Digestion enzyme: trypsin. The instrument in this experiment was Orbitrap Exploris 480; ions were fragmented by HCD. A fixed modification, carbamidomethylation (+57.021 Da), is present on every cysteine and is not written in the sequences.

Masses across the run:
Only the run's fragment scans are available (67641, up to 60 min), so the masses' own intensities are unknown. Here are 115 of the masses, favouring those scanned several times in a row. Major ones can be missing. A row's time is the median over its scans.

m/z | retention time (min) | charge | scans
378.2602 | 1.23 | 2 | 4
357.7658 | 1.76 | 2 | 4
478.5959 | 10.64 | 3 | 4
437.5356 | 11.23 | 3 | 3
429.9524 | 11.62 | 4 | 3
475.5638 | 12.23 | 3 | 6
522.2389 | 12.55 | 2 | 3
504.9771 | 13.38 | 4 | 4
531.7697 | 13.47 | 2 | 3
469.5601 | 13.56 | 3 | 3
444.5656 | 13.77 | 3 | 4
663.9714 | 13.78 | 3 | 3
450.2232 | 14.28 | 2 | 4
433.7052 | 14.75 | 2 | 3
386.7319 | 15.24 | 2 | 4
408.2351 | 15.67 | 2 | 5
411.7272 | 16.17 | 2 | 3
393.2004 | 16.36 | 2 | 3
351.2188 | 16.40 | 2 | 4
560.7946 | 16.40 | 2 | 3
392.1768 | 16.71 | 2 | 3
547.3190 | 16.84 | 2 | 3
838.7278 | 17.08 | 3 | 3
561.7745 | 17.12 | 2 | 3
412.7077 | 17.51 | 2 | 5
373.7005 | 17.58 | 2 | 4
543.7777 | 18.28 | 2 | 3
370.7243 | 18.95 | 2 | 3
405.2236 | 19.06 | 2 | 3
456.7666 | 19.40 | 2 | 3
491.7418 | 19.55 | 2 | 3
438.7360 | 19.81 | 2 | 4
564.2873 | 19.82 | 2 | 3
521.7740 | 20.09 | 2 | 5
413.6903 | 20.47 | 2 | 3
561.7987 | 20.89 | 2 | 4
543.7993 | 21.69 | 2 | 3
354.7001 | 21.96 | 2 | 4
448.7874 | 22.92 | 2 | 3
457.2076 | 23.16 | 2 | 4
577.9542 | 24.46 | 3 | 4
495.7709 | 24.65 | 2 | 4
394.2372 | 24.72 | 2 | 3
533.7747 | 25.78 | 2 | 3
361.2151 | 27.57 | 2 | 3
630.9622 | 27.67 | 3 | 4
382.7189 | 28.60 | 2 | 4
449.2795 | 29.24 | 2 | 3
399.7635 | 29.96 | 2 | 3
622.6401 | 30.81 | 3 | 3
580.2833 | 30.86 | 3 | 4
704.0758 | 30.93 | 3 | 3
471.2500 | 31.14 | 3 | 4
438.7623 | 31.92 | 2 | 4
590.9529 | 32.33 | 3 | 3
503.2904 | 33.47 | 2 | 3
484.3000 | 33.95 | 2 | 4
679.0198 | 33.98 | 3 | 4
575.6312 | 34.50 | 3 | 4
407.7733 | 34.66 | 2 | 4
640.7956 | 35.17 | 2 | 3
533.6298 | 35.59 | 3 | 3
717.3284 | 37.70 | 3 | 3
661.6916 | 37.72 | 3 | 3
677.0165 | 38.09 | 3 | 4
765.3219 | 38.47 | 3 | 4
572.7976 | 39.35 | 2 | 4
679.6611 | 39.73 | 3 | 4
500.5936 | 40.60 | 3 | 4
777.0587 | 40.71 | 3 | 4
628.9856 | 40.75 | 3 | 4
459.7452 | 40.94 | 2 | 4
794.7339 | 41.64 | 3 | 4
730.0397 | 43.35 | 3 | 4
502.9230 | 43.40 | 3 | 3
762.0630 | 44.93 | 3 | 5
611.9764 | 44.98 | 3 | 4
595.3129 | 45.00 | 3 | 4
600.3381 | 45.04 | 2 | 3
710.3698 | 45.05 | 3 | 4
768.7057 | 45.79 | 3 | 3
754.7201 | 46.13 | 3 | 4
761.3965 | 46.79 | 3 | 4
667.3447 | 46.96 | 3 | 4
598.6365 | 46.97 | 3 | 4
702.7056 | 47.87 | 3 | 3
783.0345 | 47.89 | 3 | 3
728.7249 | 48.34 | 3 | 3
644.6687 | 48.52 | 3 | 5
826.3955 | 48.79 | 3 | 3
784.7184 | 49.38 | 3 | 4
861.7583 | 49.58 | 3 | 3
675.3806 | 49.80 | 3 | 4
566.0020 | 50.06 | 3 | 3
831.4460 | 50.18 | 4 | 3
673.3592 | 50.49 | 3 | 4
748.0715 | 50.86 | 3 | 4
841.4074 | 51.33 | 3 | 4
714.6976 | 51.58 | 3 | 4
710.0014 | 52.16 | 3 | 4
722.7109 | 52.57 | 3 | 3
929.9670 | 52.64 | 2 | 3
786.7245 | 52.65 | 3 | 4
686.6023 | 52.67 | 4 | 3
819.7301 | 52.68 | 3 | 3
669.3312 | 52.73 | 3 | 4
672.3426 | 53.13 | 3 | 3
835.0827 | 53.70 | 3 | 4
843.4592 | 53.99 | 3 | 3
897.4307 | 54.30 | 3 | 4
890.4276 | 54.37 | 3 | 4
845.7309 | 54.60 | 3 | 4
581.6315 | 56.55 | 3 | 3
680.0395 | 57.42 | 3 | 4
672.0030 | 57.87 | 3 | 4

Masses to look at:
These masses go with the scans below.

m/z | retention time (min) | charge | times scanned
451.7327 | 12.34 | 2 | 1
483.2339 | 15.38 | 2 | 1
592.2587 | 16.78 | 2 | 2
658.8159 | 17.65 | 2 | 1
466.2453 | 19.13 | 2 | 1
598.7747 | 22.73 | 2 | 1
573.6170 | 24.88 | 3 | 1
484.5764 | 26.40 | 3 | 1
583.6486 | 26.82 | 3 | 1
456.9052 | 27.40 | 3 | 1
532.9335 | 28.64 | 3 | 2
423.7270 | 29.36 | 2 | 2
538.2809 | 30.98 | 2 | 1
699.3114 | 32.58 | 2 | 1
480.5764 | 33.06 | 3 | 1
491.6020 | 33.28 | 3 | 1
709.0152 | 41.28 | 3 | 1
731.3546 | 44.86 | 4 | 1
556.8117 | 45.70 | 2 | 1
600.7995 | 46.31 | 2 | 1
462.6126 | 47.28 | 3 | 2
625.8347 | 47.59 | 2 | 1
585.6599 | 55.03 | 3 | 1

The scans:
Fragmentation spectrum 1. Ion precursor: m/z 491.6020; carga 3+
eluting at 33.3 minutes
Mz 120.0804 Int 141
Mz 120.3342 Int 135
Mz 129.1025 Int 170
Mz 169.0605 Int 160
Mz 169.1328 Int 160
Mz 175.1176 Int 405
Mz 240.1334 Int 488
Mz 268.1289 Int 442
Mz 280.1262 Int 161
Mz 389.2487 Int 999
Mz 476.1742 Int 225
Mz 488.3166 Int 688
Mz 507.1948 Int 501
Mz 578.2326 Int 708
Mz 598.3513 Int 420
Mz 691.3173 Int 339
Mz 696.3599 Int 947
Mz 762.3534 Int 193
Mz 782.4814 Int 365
Proposed peptide: KVEQILALAGCDR
Est. probability: 0.99
Marked peaks:
y5 578.23
y4 507.19
b5 598.35
y1 175.12
b7 782.48
y6 691.32
y7 762.35

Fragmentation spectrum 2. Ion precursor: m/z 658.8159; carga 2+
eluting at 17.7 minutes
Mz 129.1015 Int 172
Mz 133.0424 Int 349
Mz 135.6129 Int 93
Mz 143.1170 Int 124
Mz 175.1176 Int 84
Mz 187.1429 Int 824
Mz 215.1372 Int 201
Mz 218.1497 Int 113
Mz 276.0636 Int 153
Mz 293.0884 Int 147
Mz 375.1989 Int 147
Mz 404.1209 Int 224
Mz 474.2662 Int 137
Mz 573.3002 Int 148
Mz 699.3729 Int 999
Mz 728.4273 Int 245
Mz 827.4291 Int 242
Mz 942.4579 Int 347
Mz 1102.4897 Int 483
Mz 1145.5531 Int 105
Proposed peptide: TLCDQPQVAER
Est. probability: 0.99
Marked peaks:
y6 699.37
a2 187.14
y9 1102.49
Imm-C(cam) 133.04
y8 942.46
y7 827.43
int(CDQ) 404.12
b2 215.14
int(CD) 276.06
y3 375.20
y4 474.27
y1 175.12

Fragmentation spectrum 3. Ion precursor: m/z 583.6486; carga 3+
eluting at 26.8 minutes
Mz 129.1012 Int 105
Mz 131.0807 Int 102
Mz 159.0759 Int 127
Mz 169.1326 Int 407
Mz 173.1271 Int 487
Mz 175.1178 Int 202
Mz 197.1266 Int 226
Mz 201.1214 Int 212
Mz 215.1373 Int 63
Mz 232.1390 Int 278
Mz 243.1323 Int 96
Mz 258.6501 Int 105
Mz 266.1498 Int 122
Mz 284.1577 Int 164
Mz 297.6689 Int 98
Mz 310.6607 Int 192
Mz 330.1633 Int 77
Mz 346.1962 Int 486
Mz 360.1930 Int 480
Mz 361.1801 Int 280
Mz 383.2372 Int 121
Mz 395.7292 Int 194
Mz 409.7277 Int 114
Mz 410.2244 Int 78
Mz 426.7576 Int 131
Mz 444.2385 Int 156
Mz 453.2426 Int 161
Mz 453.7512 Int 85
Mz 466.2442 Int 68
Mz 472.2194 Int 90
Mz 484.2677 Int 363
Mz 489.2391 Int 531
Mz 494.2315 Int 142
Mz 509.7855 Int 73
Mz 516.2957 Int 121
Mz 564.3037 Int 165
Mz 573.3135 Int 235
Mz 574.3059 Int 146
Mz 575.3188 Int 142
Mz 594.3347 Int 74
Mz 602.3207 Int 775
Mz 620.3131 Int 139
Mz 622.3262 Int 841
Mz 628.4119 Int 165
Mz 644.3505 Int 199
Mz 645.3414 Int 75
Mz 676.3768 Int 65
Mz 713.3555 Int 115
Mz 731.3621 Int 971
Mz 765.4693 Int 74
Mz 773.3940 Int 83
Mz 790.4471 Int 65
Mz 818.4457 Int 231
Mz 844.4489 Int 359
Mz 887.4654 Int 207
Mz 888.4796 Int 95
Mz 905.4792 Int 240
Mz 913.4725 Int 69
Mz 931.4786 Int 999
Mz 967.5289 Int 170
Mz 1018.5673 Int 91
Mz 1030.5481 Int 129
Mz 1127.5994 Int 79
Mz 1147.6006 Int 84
Proposed peptide: KHEAGVPVSLELQEGR
Est. probability: 0.99
Marked peaks:
y8 931.48
y6 731.36
b6 622.33
y5 602.32
y4 489.24
int(SL-CO) 173.13
b7++ 360.19
int(VP-CO) 169.13
y7 844.45
y3 361.18
y2 232.14
b9 905.48
b8 818.45
int(VP) 197.13
int(SL) 201.12
b9-H2O 887.47
y1 175.12
y10++ 564.30
int(PVS) 284.16
b9++ 453.24
b9-H2O++ 444.24
b11++ 574.31
y9 1030.55
int(PVS-H2O) 266.15
y6-H2O 713.36
b8++ 409.73
int(LE) 243.13
b10 1018.57
b11 1147.60
y10 1127.60
int(SLE) 330.16
a6 594.33
b10++ 509.79
y8-H2O 913.47
a8 790.45
int(LE-CO) 215.14
Probable co-eluting peptide: TGDEMHTGM(+15.99)EAGPMLR, 3+, precursor 583.59. Ions: b2 159.08, y4 516.30, y5 573.31, y6 644.35, y7 773.39

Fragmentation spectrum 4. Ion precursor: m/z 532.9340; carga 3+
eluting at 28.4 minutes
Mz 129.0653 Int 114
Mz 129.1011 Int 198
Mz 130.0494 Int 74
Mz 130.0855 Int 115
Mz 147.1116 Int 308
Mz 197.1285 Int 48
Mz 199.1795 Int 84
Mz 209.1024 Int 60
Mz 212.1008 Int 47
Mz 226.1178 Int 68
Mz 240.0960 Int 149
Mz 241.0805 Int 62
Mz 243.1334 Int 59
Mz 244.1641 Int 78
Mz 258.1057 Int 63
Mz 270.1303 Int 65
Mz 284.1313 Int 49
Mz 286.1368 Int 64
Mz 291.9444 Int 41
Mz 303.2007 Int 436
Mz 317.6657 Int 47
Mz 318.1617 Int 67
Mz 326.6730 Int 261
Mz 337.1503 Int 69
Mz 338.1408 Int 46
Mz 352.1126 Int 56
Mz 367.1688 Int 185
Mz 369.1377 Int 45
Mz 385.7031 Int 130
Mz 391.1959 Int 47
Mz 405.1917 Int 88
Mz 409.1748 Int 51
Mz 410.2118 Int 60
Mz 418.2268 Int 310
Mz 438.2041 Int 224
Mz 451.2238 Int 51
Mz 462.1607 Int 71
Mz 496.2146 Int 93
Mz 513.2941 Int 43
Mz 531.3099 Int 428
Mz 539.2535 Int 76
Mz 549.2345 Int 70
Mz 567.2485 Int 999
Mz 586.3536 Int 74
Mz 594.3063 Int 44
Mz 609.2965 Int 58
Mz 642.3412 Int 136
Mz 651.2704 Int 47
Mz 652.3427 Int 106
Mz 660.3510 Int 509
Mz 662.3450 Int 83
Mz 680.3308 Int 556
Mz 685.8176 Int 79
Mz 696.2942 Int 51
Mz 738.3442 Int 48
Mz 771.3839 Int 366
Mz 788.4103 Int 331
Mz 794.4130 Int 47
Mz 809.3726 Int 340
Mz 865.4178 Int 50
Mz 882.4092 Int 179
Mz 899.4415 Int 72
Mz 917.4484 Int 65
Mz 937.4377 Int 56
Proposed peptide: ASAHAEIEQELN(+0.98)GVK
Est. probability: 0.99
Marked peaks:
b6 567.25
b7 680.33
y6 660.35
y3 303.20
y5 531.31
y7-NH3 771.38
b8 809.37
y7 788.41
y4 418.23
y1 147.11
b5 438.20
y1-H2O 129.10
b4 367.17
int(EQ-H2O) 240.10
y6-H2O 642.34
y7-H2O++ 385.70
y1-NH3 130.09
b8++ 405.19
a6 539.25
y8-H2O 899.44
b6-H2O 549.23
y8 917.45
int(LN(+0.98)G) 286.14
int(EQ) 258.11
int(AH) 209.10
a5 410.21
int(EI) 243.13
b9 937.44
int(HAEI) 451.22
b6++ 284.13
b3-H2O 212.10
int(HAE) 338.14

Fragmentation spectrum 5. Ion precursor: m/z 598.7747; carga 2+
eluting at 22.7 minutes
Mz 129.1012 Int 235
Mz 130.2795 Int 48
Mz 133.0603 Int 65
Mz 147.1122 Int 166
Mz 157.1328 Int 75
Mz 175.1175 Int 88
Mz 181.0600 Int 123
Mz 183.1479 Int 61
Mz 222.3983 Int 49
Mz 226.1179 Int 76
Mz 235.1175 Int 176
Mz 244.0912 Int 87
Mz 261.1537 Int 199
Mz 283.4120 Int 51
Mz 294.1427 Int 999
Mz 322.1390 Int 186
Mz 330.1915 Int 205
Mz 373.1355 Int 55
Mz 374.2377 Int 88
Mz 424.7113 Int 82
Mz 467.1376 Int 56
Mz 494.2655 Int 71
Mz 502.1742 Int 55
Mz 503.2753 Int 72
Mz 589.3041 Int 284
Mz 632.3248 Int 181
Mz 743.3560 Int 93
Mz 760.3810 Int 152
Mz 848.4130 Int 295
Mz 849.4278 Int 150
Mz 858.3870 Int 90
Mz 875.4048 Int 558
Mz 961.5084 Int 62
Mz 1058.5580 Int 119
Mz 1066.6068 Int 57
Proposed peptide: no reliable match

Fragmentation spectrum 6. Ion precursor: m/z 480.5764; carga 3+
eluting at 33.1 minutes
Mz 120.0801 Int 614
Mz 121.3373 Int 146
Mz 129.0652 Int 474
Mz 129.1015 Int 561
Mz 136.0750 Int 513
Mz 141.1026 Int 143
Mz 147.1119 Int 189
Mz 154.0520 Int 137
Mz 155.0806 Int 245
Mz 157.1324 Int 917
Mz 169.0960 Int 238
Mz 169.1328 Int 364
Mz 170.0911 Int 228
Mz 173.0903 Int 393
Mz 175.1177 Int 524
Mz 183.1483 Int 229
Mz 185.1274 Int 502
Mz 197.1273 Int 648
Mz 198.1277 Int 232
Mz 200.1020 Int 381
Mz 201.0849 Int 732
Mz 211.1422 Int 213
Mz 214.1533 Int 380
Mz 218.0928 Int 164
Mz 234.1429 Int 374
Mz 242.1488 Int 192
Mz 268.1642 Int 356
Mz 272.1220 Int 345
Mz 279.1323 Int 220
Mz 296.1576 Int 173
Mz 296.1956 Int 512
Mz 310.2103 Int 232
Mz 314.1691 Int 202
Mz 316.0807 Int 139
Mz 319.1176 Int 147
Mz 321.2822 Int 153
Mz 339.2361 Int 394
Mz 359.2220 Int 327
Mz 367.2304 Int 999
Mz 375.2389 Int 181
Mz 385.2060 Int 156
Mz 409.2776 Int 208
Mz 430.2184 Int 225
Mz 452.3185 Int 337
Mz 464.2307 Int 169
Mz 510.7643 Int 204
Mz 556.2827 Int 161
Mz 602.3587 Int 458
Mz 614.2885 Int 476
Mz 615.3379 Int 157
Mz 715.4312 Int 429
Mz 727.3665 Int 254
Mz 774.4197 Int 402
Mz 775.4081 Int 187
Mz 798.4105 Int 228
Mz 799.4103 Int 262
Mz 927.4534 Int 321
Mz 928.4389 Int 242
Proposed peptide: GAAEAIEAIAHGDSK
Est. probability: 0.98
Marked peaks:
y1-H2O 129.10
y6 614.29
b2 129.07
b3 200.10
y2 234.14
y9 927.45
y7 727.37
y8 798.41
y1 147.11
y9++ 464.23
y11++ 556.28

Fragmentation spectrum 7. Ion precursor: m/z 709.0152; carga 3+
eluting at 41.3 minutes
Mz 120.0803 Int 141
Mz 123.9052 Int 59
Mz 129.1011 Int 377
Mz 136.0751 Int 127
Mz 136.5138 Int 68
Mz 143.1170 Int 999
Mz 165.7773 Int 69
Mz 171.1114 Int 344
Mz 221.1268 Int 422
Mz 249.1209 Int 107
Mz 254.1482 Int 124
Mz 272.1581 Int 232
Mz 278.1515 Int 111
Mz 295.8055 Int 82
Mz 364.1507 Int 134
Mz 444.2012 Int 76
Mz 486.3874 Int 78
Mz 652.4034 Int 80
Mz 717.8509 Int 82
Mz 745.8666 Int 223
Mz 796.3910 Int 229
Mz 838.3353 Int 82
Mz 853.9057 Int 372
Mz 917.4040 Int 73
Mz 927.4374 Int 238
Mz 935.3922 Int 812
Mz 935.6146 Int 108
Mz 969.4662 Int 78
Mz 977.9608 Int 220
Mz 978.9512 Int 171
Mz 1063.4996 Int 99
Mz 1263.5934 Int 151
Proposed peptide: GITFDTGGISLKPGAGMDEMK
Est. probability: 0.99
Marked peaks:
a2 143.12
y9 935.39
int(TF-CO) 221.13
y1-H2O 129.10
y17++ 853.91
b2 171.11
y18++ 927.44
b3 272.16
y16++ 796.39
y15++ 745.87
y19++ 977.96
y12 1263.59
Imm-F 120.08
int(TFD) 364.15
b3-H2O 254.15
y2 278.15
int(TF) 249.12
y8 838.34

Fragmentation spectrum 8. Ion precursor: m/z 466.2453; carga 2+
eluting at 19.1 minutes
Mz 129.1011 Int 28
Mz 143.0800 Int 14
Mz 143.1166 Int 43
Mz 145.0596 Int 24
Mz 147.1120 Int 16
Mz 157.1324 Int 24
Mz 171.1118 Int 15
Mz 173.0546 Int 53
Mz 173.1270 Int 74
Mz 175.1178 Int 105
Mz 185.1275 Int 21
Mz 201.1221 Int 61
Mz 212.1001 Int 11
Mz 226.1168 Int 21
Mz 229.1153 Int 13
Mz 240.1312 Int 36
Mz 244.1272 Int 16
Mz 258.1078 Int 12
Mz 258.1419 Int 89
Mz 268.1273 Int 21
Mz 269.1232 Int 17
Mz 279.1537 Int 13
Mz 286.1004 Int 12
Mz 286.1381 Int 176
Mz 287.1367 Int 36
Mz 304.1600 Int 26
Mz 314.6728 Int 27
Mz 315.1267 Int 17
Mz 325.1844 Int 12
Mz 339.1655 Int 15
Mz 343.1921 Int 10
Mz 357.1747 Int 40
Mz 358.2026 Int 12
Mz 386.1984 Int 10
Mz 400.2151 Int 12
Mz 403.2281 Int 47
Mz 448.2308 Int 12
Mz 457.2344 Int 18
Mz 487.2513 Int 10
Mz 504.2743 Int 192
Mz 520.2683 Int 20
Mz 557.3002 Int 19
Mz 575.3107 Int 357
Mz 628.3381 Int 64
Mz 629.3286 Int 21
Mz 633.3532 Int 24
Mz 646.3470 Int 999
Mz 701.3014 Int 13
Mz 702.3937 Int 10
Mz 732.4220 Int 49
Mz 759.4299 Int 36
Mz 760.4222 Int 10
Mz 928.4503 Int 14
Proposed peptide: DGIAATVER
Est. probability: 0.99
Marked peaks:
y6 646.35
y5 575.31
y4 504.27
b3 286.14
y1 175.12
a3 258.14
int(TV-CO) 173.13
int(TV) 201.12
b2 173.05
y3 403.23
int(GI-CO) 143.12
b4 357.17
y2-NH3 287.14
y7 759.43
y6-H2O++ 314.67
y2 304.16
a2 145.06
int(IA-CO) 157.13
b3-H2O 268.13
int(IA) 185.13
y5-H2O 557.30
precursor-H2O++ 457.23
y4-NH3++ 244.13
int(GI) 171.11
b4-H2O 339.17
int(AA) 143.08
y5-H2O++ 279.15
int(VE) 229.12
y8-NH3++ 400.22
y3-NH3 386.20
y4-NH3 487.25

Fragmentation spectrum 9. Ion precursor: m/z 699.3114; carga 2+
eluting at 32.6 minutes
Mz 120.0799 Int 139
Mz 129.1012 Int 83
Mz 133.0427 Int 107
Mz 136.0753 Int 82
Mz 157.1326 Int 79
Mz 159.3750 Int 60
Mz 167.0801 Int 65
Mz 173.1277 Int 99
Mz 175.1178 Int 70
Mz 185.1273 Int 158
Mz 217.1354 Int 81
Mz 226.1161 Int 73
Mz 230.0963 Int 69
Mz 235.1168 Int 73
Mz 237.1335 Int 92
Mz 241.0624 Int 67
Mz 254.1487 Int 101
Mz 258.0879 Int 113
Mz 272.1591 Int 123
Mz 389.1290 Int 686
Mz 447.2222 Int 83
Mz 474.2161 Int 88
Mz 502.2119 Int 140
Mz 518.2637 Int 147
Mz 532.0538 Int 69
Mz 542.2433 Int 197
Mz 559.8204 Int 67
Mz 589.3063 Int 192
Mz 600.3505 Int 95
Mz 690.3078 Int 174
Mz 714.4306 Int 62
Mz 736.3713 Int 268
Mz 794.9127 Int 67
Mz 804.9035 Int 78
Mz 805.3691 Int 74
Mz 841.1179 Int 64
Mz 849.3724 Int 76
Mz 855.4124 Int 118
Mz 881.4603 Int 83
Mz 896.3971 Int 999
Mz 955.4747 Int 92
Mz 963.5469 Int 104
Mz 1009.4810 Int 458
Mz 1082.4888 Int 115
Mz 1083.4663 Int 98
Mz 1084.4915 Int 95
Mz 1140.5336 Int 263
Proposed peptide: CPMICFAASGGAR
Est. probability: 0.99
Marked peaks:
y9 896.40
b3 389.13
y10 1009.48
y8 736.37
y11 1140.53
y7 589.31
precursor-H2O++ 690.31
y6 518.26
b4 502.21
Imm-F 120.08
b2 258.09
a1 133.04
a4 474.22
y5 447.22
y1 175.12
a2 230.10

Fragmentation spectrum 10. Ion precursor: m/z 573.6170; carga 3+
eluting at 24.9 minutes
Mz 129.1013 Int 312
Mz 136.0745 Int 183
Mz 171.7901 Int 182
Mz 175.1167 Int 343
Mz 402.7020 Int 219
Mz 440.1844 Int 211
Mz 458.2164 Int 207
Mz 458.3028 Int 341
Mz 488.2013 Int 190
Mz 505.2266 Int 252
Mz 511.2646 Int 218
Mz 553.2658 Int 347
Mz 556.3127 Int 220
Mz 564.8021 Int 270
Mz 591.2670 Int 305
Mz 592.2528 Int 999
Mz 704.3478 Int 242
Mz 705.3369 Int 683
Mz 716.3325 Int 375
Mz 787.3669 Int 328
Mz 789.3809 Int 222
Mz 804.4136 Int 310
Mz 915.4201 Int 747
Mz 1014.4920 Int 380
Proposed peptide: SSQHIYAQVISADGN(+0.98)K
Est. probability: 0.90
Marked peaks:
y6 592.25
b8 915.42
y7 705.34
b9 1014.49
b6 716.33
b5 553.27
b7 787.37
y1-H2O 129.10
y8 804.41
y5 505.23
y8++ 402.70
b4 440.18
b8++ 458.22
y5-NH3 488.20
Imm-Y 136.07

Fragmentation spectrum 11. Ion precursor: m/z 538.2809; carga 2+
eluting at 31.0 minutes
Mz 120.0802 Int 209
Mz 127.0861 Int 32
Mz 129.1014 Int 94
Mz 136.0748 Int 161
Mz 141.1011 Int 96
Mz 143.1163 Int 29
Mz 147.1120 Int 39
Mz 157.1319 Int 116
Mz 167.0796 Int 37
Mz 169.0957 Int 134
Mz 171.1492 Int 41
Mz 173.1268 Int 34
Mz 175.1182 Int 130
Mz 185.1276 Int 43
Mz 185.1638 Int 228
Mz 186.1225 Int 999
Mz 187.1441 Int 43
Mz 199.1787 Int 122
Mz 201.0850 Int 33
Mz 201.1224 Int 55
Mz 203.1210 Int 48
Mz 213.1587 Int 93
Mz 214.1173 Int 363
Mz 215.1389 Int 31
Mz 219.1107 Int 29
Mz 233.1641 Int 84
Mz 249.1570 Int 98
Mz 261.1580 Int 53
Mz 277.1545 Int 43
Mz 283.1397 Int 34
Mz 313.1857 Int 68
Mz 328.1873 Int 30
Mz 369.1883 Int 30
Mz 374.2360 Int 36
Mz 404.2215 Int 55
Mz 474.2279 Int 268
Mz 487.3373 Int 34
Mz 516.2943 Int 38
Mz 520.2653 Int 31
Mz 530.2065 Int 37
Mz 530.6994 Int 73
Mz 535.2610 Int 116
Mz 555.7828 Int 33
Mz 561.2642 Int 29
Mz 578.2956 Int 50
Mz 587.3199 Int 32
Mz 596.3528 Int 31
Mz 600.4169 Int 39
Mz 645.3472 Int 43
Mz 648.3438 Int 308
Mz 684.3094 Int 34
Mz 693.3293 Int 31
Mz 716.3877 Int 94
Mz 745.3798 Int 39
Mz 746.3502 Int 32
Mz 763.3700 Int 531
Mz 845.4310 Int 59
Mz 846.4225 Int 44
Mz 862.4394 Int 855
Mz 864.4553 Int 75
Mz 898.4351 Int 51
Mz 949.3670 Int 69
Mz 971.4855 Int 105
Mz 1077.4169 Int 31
Proposed peptide: NVVDLMQTR
Est. probability: 0.95
Marked peaks:
a2 186.12
y7 862.44
y6 763.37
b2 214.12
y5 648.34
y1 175.12
y4 535.26
b3 313.19
y3 404.22
y6-NH3 746.35

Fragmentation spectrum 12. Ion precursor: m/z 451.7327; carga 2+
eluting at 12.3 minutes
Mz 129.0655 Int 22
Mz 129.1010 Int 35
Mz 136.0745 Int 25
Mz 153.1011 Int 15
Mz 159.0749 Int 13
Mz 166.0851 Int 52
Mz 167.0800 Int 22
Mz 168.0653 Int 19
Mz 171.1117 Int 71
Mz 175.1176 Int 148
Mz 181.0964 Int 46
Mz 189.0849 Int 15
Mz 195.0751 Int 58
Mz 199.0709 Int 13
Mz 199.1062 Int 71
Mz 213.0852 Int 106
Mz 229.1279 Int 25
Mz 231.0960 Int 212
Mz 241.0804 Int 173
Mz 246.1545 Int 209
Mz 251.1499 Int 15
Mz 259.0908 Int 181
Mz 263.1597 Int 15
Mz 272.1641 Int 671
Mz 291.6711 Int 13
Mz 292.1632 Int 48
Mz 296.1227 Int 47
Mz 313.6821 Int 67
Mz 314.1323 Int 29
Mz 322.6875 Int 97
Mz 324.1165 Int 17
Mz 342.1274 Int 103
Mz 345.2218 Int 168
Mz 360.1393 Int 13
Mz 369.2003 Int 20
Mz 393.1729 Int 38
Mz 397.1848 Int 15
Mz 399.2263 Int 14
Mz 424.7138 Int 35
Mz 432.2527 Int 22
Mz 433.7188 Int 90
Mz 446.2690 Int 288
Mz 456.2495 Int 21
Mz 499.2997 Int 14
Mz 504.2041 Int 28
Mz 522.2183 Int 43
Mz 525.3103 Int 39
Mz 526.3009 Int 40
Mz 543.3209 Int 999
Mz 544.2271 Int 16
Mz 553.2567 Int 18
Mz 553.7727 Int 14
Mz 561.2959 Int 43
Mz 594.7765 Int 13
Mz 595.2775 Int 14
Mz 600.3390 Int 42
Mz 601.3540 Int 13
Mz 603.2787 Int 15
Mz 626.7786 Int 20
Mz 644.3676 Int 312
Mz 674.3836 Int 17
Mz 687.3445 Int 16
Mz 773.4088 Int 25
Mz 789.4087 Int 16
Proposed peptide: EETPTVAR
Est. probability: 0.99
Marked peaks:
y5 543.32
y5++ 272.16
y6 644.37
y4 446.27
a2 231.10
y2 246.15
b2 259.09
b2-H2O 241.08
y3 345.22
y1 175.12
b3-H2O 342.13
y6++ 322.69
int(TP) 199.11
int(VA) 171.11
y6-H2O++ 313.68
int(TP-H2O) 181.10
y5-H2O 525.31
y2-NH3 229.13
y7 773.41
y5-H2O++ 263.16
b3 360.14

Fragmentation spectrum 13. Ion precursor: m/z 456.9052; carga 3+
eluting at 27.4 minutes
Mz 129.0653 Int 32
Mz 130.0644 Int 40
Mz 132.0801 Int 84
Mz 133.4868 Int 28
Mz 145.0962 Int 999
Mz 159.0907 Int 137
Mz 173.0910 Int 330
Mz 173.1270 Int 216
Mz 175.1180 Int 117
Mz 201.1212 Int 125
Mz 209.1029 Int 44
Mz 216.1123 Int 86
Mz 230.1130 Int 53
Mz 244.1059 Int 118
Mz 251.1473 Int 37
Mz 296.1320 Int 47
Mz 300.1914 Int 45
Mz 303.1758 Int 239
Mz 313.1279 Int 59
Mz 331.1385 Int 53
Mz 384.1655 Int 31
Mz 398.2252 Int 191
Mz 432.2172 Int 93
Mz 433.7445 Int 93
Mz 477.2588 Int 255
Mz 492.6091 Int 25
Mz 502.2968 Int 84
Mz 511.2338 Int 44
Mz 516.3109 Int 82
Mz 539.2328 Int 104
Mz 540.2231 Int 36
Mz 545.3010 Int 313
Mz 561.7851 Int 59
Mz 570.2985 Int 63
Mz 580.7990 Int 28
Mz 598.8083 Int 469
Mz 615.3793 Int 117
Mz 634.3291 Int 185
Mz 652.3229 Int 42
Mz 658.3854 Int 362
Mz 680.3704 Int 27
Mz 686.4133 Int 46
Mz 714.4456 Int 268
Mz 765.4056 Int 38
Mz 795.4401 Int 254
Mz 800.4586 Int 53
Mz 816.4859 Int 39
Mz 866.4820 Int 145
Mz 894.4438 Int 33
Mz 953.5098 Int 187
Proposed peptide: TAGWSAHIIEQR
Est. probability: 0.99
Marked peaks:
a2 145.10
y10++ 598.81
y5 658.39
b2 173.09
y4 545.30
y8++ 477.26
y6 795.44
y2 303.18
y6++ 398.23
y8 953.51
y11++ 634.33
y7 866.48
Imm-W 159.09
int(GW) 244.11
y1 175.12
y3 432.22
y7++ 433.74
int(GW-CO) 216.11
y9++ 570.30
int(GWS-H2O) 313.13
y9-NH3++ 561.79
b3 230.11
int(GWS) 331.14
int(SAH) 296.13
int(AH) 209.10
int(HI) 251.15
int(AG) 129.07
Probable co-eluting peptide: TVVVLVER, 2+, precursor 457.79. Ions: b2 201.12, b3 300.19, y4 516.31, y5 615.38, y6 714.45

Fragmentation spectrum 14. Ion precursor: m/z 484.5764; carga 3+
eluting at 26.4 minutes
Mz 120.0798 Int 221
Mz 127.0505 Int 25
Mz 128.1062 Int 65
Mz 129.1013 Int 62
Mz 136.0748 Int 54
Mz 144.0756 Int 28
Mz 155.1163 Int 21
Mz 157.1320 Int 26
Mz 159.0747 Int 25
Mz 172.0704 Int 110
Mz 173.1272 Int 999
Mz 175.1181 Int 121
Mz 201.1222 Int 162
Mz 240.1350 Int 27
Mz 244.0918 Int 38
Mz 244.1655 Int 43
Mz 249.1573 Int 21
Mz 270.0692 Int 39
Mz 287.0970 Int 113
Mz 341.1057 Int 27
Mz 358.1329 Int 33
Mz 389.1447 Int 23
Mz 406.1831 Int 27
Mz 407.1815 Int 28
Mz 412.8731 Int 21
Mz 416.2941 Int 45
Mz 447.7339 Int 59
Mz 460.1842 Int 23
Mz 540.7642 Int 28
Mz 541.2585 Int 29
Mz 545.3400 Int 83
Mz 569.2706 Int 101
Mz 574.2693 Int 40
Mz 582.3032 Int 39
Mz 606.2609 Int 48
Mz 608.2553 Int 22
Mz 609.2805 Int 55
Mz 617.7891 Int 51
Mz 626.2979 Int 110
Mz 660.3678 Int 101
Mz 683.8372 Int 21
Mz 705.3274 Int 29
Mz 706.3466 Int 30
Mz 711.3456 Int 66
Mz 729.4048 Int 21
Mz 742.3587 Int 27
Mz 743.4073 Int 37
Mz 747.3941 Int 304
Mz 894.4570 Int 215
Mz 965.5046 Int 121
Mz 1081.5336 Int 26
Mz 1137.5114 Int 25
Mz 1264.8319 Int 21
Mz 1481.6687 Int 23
Proposed peptide: SINGDAFSDEIKR
Est. probability: 0.99
Marked peaks:
a2 173.13
y6 747.39
Imm-F 120.08
y7 894.46
b2 201.12
y1 175.12
y8 965.50
int(NGD) 287.10
int(NG) 172.07
y11++ 626.30
y5 660.37
y10++ 569.27
y4 545.34
y7++ 447.73
y11-NH3++ 617.79
y3 416.29
int(GDA) 244.09
int(NGDA) 358.13
b7 705.33
int(NG-CO) 144.08
y9++ 540.76

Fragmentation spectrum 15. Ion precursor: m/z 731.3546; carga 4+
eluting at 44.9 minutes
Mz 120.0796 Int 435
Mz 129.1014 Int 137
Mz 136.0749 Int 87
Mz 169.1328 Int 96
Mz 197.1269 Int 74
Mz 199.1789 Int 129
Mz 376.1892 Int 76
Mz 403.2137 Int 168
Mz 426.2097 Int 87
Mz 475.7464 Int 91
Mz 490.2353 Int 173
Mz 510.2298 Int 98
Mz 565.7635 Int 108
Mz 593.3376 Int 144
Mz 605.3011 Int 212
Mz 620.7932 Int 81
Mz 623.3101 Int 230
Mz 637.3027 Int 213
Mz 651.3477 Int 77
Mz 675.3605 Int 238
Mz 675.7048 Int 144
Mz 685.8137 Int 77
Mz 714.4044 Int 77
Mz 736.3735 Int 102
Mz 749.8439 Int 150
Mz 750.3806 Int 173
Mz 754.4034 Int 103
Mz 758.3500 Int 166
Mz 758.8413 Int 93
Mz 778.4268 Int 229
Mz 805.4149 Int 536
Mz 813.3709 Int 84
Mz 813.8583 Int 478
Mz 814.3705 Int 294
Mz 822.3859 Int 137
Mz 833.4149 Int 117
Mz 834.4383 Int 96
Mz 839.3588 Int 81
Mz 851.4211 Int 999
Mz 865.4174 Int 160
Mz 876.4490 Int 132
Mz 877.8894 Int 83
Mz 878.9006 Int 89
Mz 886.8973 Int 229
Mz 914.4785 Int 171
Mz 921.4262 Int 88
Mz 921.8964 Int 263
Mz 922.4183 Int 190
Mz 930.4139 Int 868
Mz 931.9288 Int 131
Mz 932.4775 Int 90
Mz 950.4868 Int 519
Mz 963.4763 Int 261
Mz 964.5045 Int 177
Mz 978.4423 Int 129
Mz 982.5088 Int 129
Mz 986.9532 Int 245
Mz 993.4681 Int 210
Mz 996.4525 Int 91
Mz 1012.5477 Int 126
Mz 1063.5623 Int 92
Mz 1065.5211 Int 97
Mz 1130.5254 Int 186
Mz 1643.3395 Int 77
Proposed peptide: EAHATLLDVLSEQQEQHQDLFNSNR
Est. probability: 0.99
Marked peaks:
b8 851.42
y15++ 930.41
b9 950.49
y13-NH3++ 813.86
Imm-F 120.08
y15-NH3++ 921.90
y16++ 986.95
b6 623.31
y14++ 886.90
y5 637.30
b6-H2O 605.30
y8 993.47
y9 1130.53
y4 490.24
y6 750.38
y12++ 758.35
y7 865.42
y12-NH3++ 749.84
y13++ 822.39
y16-NH3++ 978.44
b8-H2O 833.41
y9++ 565.76
b5 510.23
b10 1063.56
b9++ 475.75
b9-H2O 932.48
b8++ 426.21
y13-H2O++ 813.37
y14-H2O++ 877.89
y10-H2O++ 620.79
y11-NH3++ 685.81
y3 376.19

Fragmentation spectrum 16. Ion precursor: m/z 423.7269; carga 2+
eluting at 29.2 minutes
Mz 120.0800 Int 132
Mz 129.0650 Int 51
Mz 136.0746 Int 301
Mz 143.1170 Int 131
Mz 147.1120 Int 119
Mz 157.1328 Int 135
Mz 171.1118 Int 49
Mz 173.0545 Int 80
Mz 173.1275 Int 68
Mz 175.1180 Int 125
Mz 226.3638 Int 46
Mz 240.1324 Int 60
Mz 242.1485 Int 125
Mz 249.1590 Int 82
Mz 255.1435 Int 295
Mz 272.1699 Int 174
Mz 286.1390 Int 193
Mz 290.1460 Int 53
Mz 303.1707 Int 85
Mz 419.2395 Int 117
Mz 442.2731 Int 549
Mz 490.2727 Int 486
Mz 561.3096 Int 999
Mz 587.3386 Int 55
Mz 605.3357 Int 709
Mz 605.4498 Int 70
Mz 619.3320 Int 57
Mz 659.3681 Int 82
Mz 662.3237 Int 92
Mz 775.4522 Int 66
Proposed peptide: DGIAAFPR
Est. probability: 0.50
Could also be: DGLAAFPR 0.50
The I/L forms fit the peaks equally well.
Marked peaks (top candidate):
y5 561.31
y4 490.27
y2-NH3 255.14
b3 286.14
y2 272.17
Imm-F 120.08
int(GI-CO) 143.12
int(GIA) 242.15
y1 175.12
y3 419.24
b2 173.05
int(AAF) 290.15
int(GI) 171.11

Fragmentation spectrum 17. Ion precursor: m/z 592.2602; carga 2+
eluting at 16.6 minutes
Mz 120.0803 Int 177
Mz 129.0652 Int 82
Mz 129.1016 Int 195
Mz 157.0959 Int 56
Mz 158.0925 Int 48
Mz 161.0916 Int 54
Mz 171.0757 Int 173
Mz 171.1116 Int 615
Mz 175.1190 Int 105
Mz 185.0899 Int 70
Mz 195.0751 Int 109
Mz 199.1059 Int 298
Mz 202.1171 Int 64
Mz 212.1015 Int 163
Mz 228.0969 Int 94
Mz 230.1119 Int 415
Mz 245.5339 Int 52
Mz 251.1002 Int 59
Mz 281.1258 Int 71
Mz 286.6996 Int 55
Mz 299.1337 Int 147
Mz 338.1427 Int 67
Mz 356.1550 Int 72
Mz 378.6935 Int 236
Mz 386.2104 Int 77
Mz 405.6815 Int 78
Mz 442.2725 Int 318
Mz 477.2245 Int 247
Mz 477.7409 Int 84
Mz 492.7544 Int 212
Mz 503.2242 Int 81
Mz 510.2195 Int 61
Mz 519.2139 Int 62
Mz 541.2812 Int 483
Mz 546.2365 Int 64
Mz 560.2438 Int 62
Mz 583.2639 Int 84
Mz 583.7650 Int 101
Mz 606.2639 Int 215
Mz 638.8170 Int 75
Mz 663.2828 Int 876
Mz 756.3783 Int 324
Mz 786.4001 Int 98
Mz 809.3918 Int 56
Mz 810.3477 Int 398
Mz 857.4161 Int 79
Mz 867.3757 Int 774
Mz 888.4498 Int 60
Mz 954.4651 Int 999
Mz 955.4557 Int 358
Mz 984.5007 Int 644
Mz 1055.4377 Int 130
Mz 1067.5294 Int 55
Proposed peptide: GATSGFGEACAR
Est. probability: 0.99
Marked peaks:
y6 663.28
y8 867.38
b3 230.11
y7 810.35
y4 477.22
y5 606.26
Imm-F 120.08
b3-H2O 212.10
b4-H2O 299.13
y10 1055.44
y1 175.12
precursor-H2O++ 13C 583.77
precursor-H2O++ 583.26
b2 129.07
b6-H2O 503.22
y7++ 405.68
b5-H2O 356.16
a3 202.12
b7-H2O 560.24
y1-NH3 158.09

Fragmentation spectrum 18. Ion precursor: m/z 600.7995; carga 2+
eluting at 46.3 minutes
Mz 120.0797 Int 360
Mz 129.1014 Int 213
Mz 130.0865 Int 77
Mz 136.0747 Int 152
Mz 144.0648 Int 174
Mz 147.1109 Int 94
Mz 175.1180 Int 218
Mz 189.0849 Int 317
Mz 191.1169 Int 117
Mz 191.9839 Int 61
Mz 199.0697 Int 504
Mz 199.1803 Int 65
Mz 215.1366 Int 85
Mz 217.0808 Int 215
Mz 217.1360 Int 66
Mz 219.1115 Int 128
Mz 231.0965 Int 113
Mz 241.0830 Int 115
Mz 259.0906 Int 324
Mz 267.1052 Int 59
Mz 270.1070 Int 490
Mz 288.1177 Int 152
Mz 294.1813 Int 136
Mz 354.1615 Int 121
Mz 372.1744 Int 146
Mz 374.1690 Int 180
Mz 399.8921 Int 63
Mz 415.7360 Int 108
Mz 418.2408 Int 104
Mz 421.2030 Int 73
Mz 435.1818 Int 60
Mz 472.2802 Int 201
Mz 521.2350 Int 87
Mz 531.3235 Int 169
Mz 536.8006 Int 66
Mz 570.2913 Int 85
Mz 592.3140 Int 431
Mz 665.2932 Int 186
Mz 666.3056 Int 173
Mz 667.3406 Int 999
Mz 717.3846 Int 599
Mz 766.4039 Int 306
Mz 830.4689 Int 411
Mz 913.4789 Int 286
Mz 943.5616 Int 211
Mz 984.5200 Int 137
Proposed peptide: DTAFVPFEFK
Est. probability: 0.99
Marked peaks:
y5 667.34
b2-H2O 199.07
b3-H2O 270.11
Imm-F 120.08
a2 189.08
y6 766.40
y7 913.48
b2 217.08
y1-H2O 129.10
int(PFE) 374.17
b3 288.12
y8 984.52
y2 294.18
int(AF) 219.11
int(AF-CO) 191.12
y1 147.11
int(PFEF) 521.24
y4 570.29
y1-NH3 130.09
b4 435.18

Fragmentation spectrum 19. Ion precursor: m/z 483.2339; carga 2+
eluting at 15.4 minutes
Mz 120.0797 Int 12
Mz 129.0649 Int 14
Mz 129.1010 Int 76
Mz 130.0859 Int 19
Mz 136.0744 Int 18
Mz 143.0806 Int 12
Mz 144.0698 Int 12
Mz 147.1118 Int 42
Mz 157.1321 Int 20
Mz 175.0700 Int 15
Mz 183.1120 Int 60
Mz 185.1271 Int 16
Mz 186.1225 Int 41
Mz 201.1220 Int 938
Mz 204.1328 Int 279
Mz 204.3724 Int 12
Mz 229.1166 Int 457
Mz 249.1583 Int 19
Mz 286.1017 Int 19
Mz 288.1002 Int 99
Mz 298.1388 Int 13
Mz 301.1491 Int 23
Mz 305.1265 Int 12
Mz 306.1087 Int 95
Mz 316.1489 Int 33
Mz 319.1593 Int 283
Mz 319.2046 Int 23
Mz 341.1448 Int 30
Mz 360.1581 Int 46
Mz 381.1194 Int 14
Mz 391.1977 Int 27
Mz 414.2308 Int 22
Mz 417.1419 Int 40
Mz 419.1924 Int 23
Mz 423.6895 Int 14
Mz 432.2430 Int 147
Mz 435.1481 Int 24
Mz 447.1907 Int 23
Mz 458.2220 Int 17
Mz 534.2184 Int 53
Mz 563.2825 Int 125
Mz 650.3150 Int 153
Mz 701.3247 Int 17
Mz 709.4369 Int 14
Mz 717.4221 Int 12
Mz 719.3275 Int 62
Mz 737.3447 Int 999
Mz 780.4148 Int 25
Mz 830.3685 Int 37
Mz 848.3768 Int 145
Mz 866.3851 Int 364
Proposed peptide: LDSMVSEGK
Est. probability: 0.90
Marked peaks:
y7 737.34
a2 201.12
b2 229.12
y2 204.13
y6 650.32
y1-H2O 129.10
y7-H2O 719.33
y1 147.11
y2-H2O 186.12
b3 316.15
b4 447.19
a4 419.19
y1-NH3 130.09
b3-H2O 298.14

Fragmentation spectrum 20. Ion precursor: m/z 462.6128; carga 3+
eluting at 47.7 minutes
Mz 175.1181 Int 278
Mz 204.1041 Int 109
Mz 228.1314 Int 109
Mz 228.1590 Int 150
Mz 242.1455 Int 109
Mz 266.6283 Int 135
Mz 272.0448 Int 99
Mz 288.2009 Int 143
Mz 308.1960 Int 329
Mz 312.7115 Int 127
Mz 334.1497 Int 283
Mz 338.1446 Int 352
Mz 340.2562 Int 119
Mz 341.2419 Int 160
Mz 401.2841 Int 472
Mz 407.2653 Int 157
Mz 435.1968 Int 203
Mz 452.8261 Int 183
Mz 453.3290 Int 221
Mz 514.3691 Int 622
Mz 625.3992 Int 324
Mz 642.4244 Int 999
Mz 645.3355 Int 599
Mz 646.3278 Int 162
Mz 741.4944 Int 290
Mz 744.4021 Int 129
Proposed peptide: MTTSPILQLLLR
Est. probability: 0.99
Marked peaks:
y5 642.42
y4 514.37
y3 401.28
y5-NH3 625.40
y1 175.12
y2 288.20
b7 744.40
int(LLL) 340.26

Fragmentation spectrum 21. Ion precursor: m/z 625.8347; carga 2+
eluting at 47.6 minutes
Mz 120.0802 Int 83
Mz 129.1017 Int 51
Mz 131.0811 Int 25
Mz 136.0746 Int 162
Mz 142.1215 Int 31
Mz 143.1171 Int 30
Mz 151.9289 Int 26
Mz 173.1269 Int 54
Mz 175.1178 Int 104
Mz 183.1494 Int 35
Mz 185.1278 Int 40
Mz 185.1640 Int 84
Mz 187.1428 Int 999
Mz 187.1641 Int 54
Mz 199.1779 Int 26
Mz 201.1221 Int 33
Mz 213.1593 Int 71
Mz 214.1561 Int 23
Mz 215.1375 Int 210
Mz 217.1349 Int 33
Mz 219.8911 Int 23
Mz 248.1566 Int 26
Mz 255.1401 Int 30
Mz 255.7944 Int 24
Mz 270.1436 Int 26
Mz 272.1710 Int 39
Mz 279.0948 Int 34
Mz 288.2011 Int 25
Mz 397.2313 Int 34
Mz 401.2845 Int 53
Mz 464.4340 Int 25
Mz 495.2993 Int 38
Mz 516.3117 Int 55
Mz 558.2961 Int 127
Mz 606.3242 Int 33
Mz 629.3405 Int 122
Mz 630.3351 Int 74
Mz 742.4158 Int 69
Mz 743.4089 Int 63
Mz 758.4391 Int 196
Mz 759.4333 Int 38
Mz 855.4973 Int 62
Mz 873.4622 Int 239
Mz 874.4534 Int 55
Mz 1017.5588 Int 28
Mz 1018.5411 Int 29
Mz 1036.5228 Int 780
Proposed peptide: TIYDELDLLR
Est. probability: 0.99
Marked peaks:
a2 187.14
y8 1036.52
y7 873.46
b2 215.14
y6 758.44
Imm-Y 136.07
y1 175.12
y4 516.31
y3 401.28
int(YD) 279.09
y2 288.20

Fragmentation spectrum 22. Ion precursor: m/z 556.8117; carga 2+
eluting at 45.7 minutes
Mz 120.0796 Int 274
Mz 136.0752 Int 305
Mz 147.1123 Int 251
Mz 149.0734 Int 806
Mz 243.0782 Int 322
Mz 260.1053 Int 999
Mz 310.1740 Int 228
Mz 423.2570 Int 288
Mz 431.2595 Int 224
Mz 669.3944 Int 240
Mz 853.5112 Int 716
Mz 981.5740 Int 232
Proposed peptide: MQLAFVLYK
Est. probability: 0.99
Marked peaks:
b2 260.11
y7 853.51
b2-NH3 243.08
Imm-Y 136.08
y3 423.26
Imm-F 120.08
y1 147.11
y5 669.39
y8 981.57
y2 310.17

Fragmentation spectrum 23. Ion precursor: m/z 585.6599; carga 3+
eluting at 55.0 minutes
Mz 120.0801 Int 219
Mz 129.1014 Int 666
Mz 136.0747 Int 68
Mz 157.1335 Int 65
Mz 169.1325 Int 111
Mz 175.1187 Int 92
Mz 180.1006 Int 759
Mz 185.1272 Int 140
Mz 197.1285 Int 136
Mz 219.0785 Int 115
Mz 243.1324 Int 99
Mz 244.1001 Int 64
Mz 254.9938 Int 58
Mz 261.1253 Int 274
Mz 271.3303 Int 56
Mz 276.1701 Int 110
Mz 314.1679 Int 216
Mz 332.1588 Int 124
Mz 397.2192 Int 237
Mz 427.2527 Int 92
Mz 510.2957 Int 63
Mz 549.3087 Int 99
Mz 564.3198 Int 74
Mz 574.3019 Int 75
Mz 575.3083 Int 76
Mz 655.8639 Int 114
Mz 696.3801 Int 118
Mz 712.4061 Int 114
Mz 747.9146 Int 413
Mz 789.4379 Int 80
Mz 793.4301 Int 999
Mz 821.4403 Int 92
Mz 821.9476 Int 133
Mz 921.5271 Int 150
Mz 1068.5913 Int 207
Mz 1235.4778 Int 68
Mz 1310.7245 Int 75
Proposed peptide: LM(+15.99)ALELFKPFIFNR
Est. probability: 0.99
Marked peaks:
y6 793.43
y12++ 747.91
b2 261.13
y6++ 397.22
Imm-F 120.08
int(ALE) 314.17
y8 1068.59
y7 921.53
int(AL) 185.13
b2-CH4SO 197.13
y13++ 13C 821.95
b3 332.16
y5 696.38
int(M(+15.99)A) 219.08
y11++ 712.41
y10++ 655.86
int(FK) 276.17
int(LE) 243.13
y4 549.31
y13++ 821.44
y1 175.12
int(ALEL) 427.25
y13-CH4SO++ 789.44
y10 1310.72
int(AL-CO) 157.13

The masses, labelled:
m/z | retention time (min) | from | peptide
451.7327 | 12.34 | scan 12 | EETPTVAR
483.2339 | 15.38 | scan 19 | LDSMVSEGK
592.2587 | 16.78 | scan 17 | GATSGFGEACAR
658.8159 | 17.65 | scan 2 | TLCDQPQVAER
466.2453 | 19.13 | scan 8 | DGIAATVER
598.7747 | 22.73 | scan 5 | unassigned
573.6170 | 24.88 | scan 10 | SSQHIYAQVISADGN(+0.98)K
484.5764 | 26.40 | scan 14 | SINGDAFSDEIKR
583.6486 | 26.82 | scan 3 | KHEAGVPVSLELQEGR
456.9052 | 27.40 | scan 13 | TAGWSAHIIEQR
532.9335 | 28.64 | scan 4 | ASAHAEIEQELN(+0.98)GVK
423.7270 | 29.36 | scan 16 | DGIAAFPR (I or L uncertain)
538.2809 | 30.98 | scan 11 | NVVDLMQTR
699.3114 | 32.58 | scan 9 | CPMICFAASGGAR
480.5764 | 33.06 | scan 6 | GAAEAIEAIAHGDSK
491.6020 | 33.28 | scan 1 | KVEQILALAGCDR
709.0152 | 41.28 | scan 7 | GITFDTGGISLKPGAGMDEMK
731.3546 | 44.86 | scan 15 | EAHATLLDVLSEQQEQHQDLFNSNR
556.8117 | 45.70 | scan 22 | MQLAFVLYK
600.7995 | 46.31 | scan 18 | DTAFVPFEFK
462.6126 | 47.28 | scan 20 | MTTSPILQLLLR
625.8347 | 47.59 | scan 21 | TIYDELDLLR
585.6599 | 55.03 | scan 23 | LM(+15.99)ALELFKPFIFNR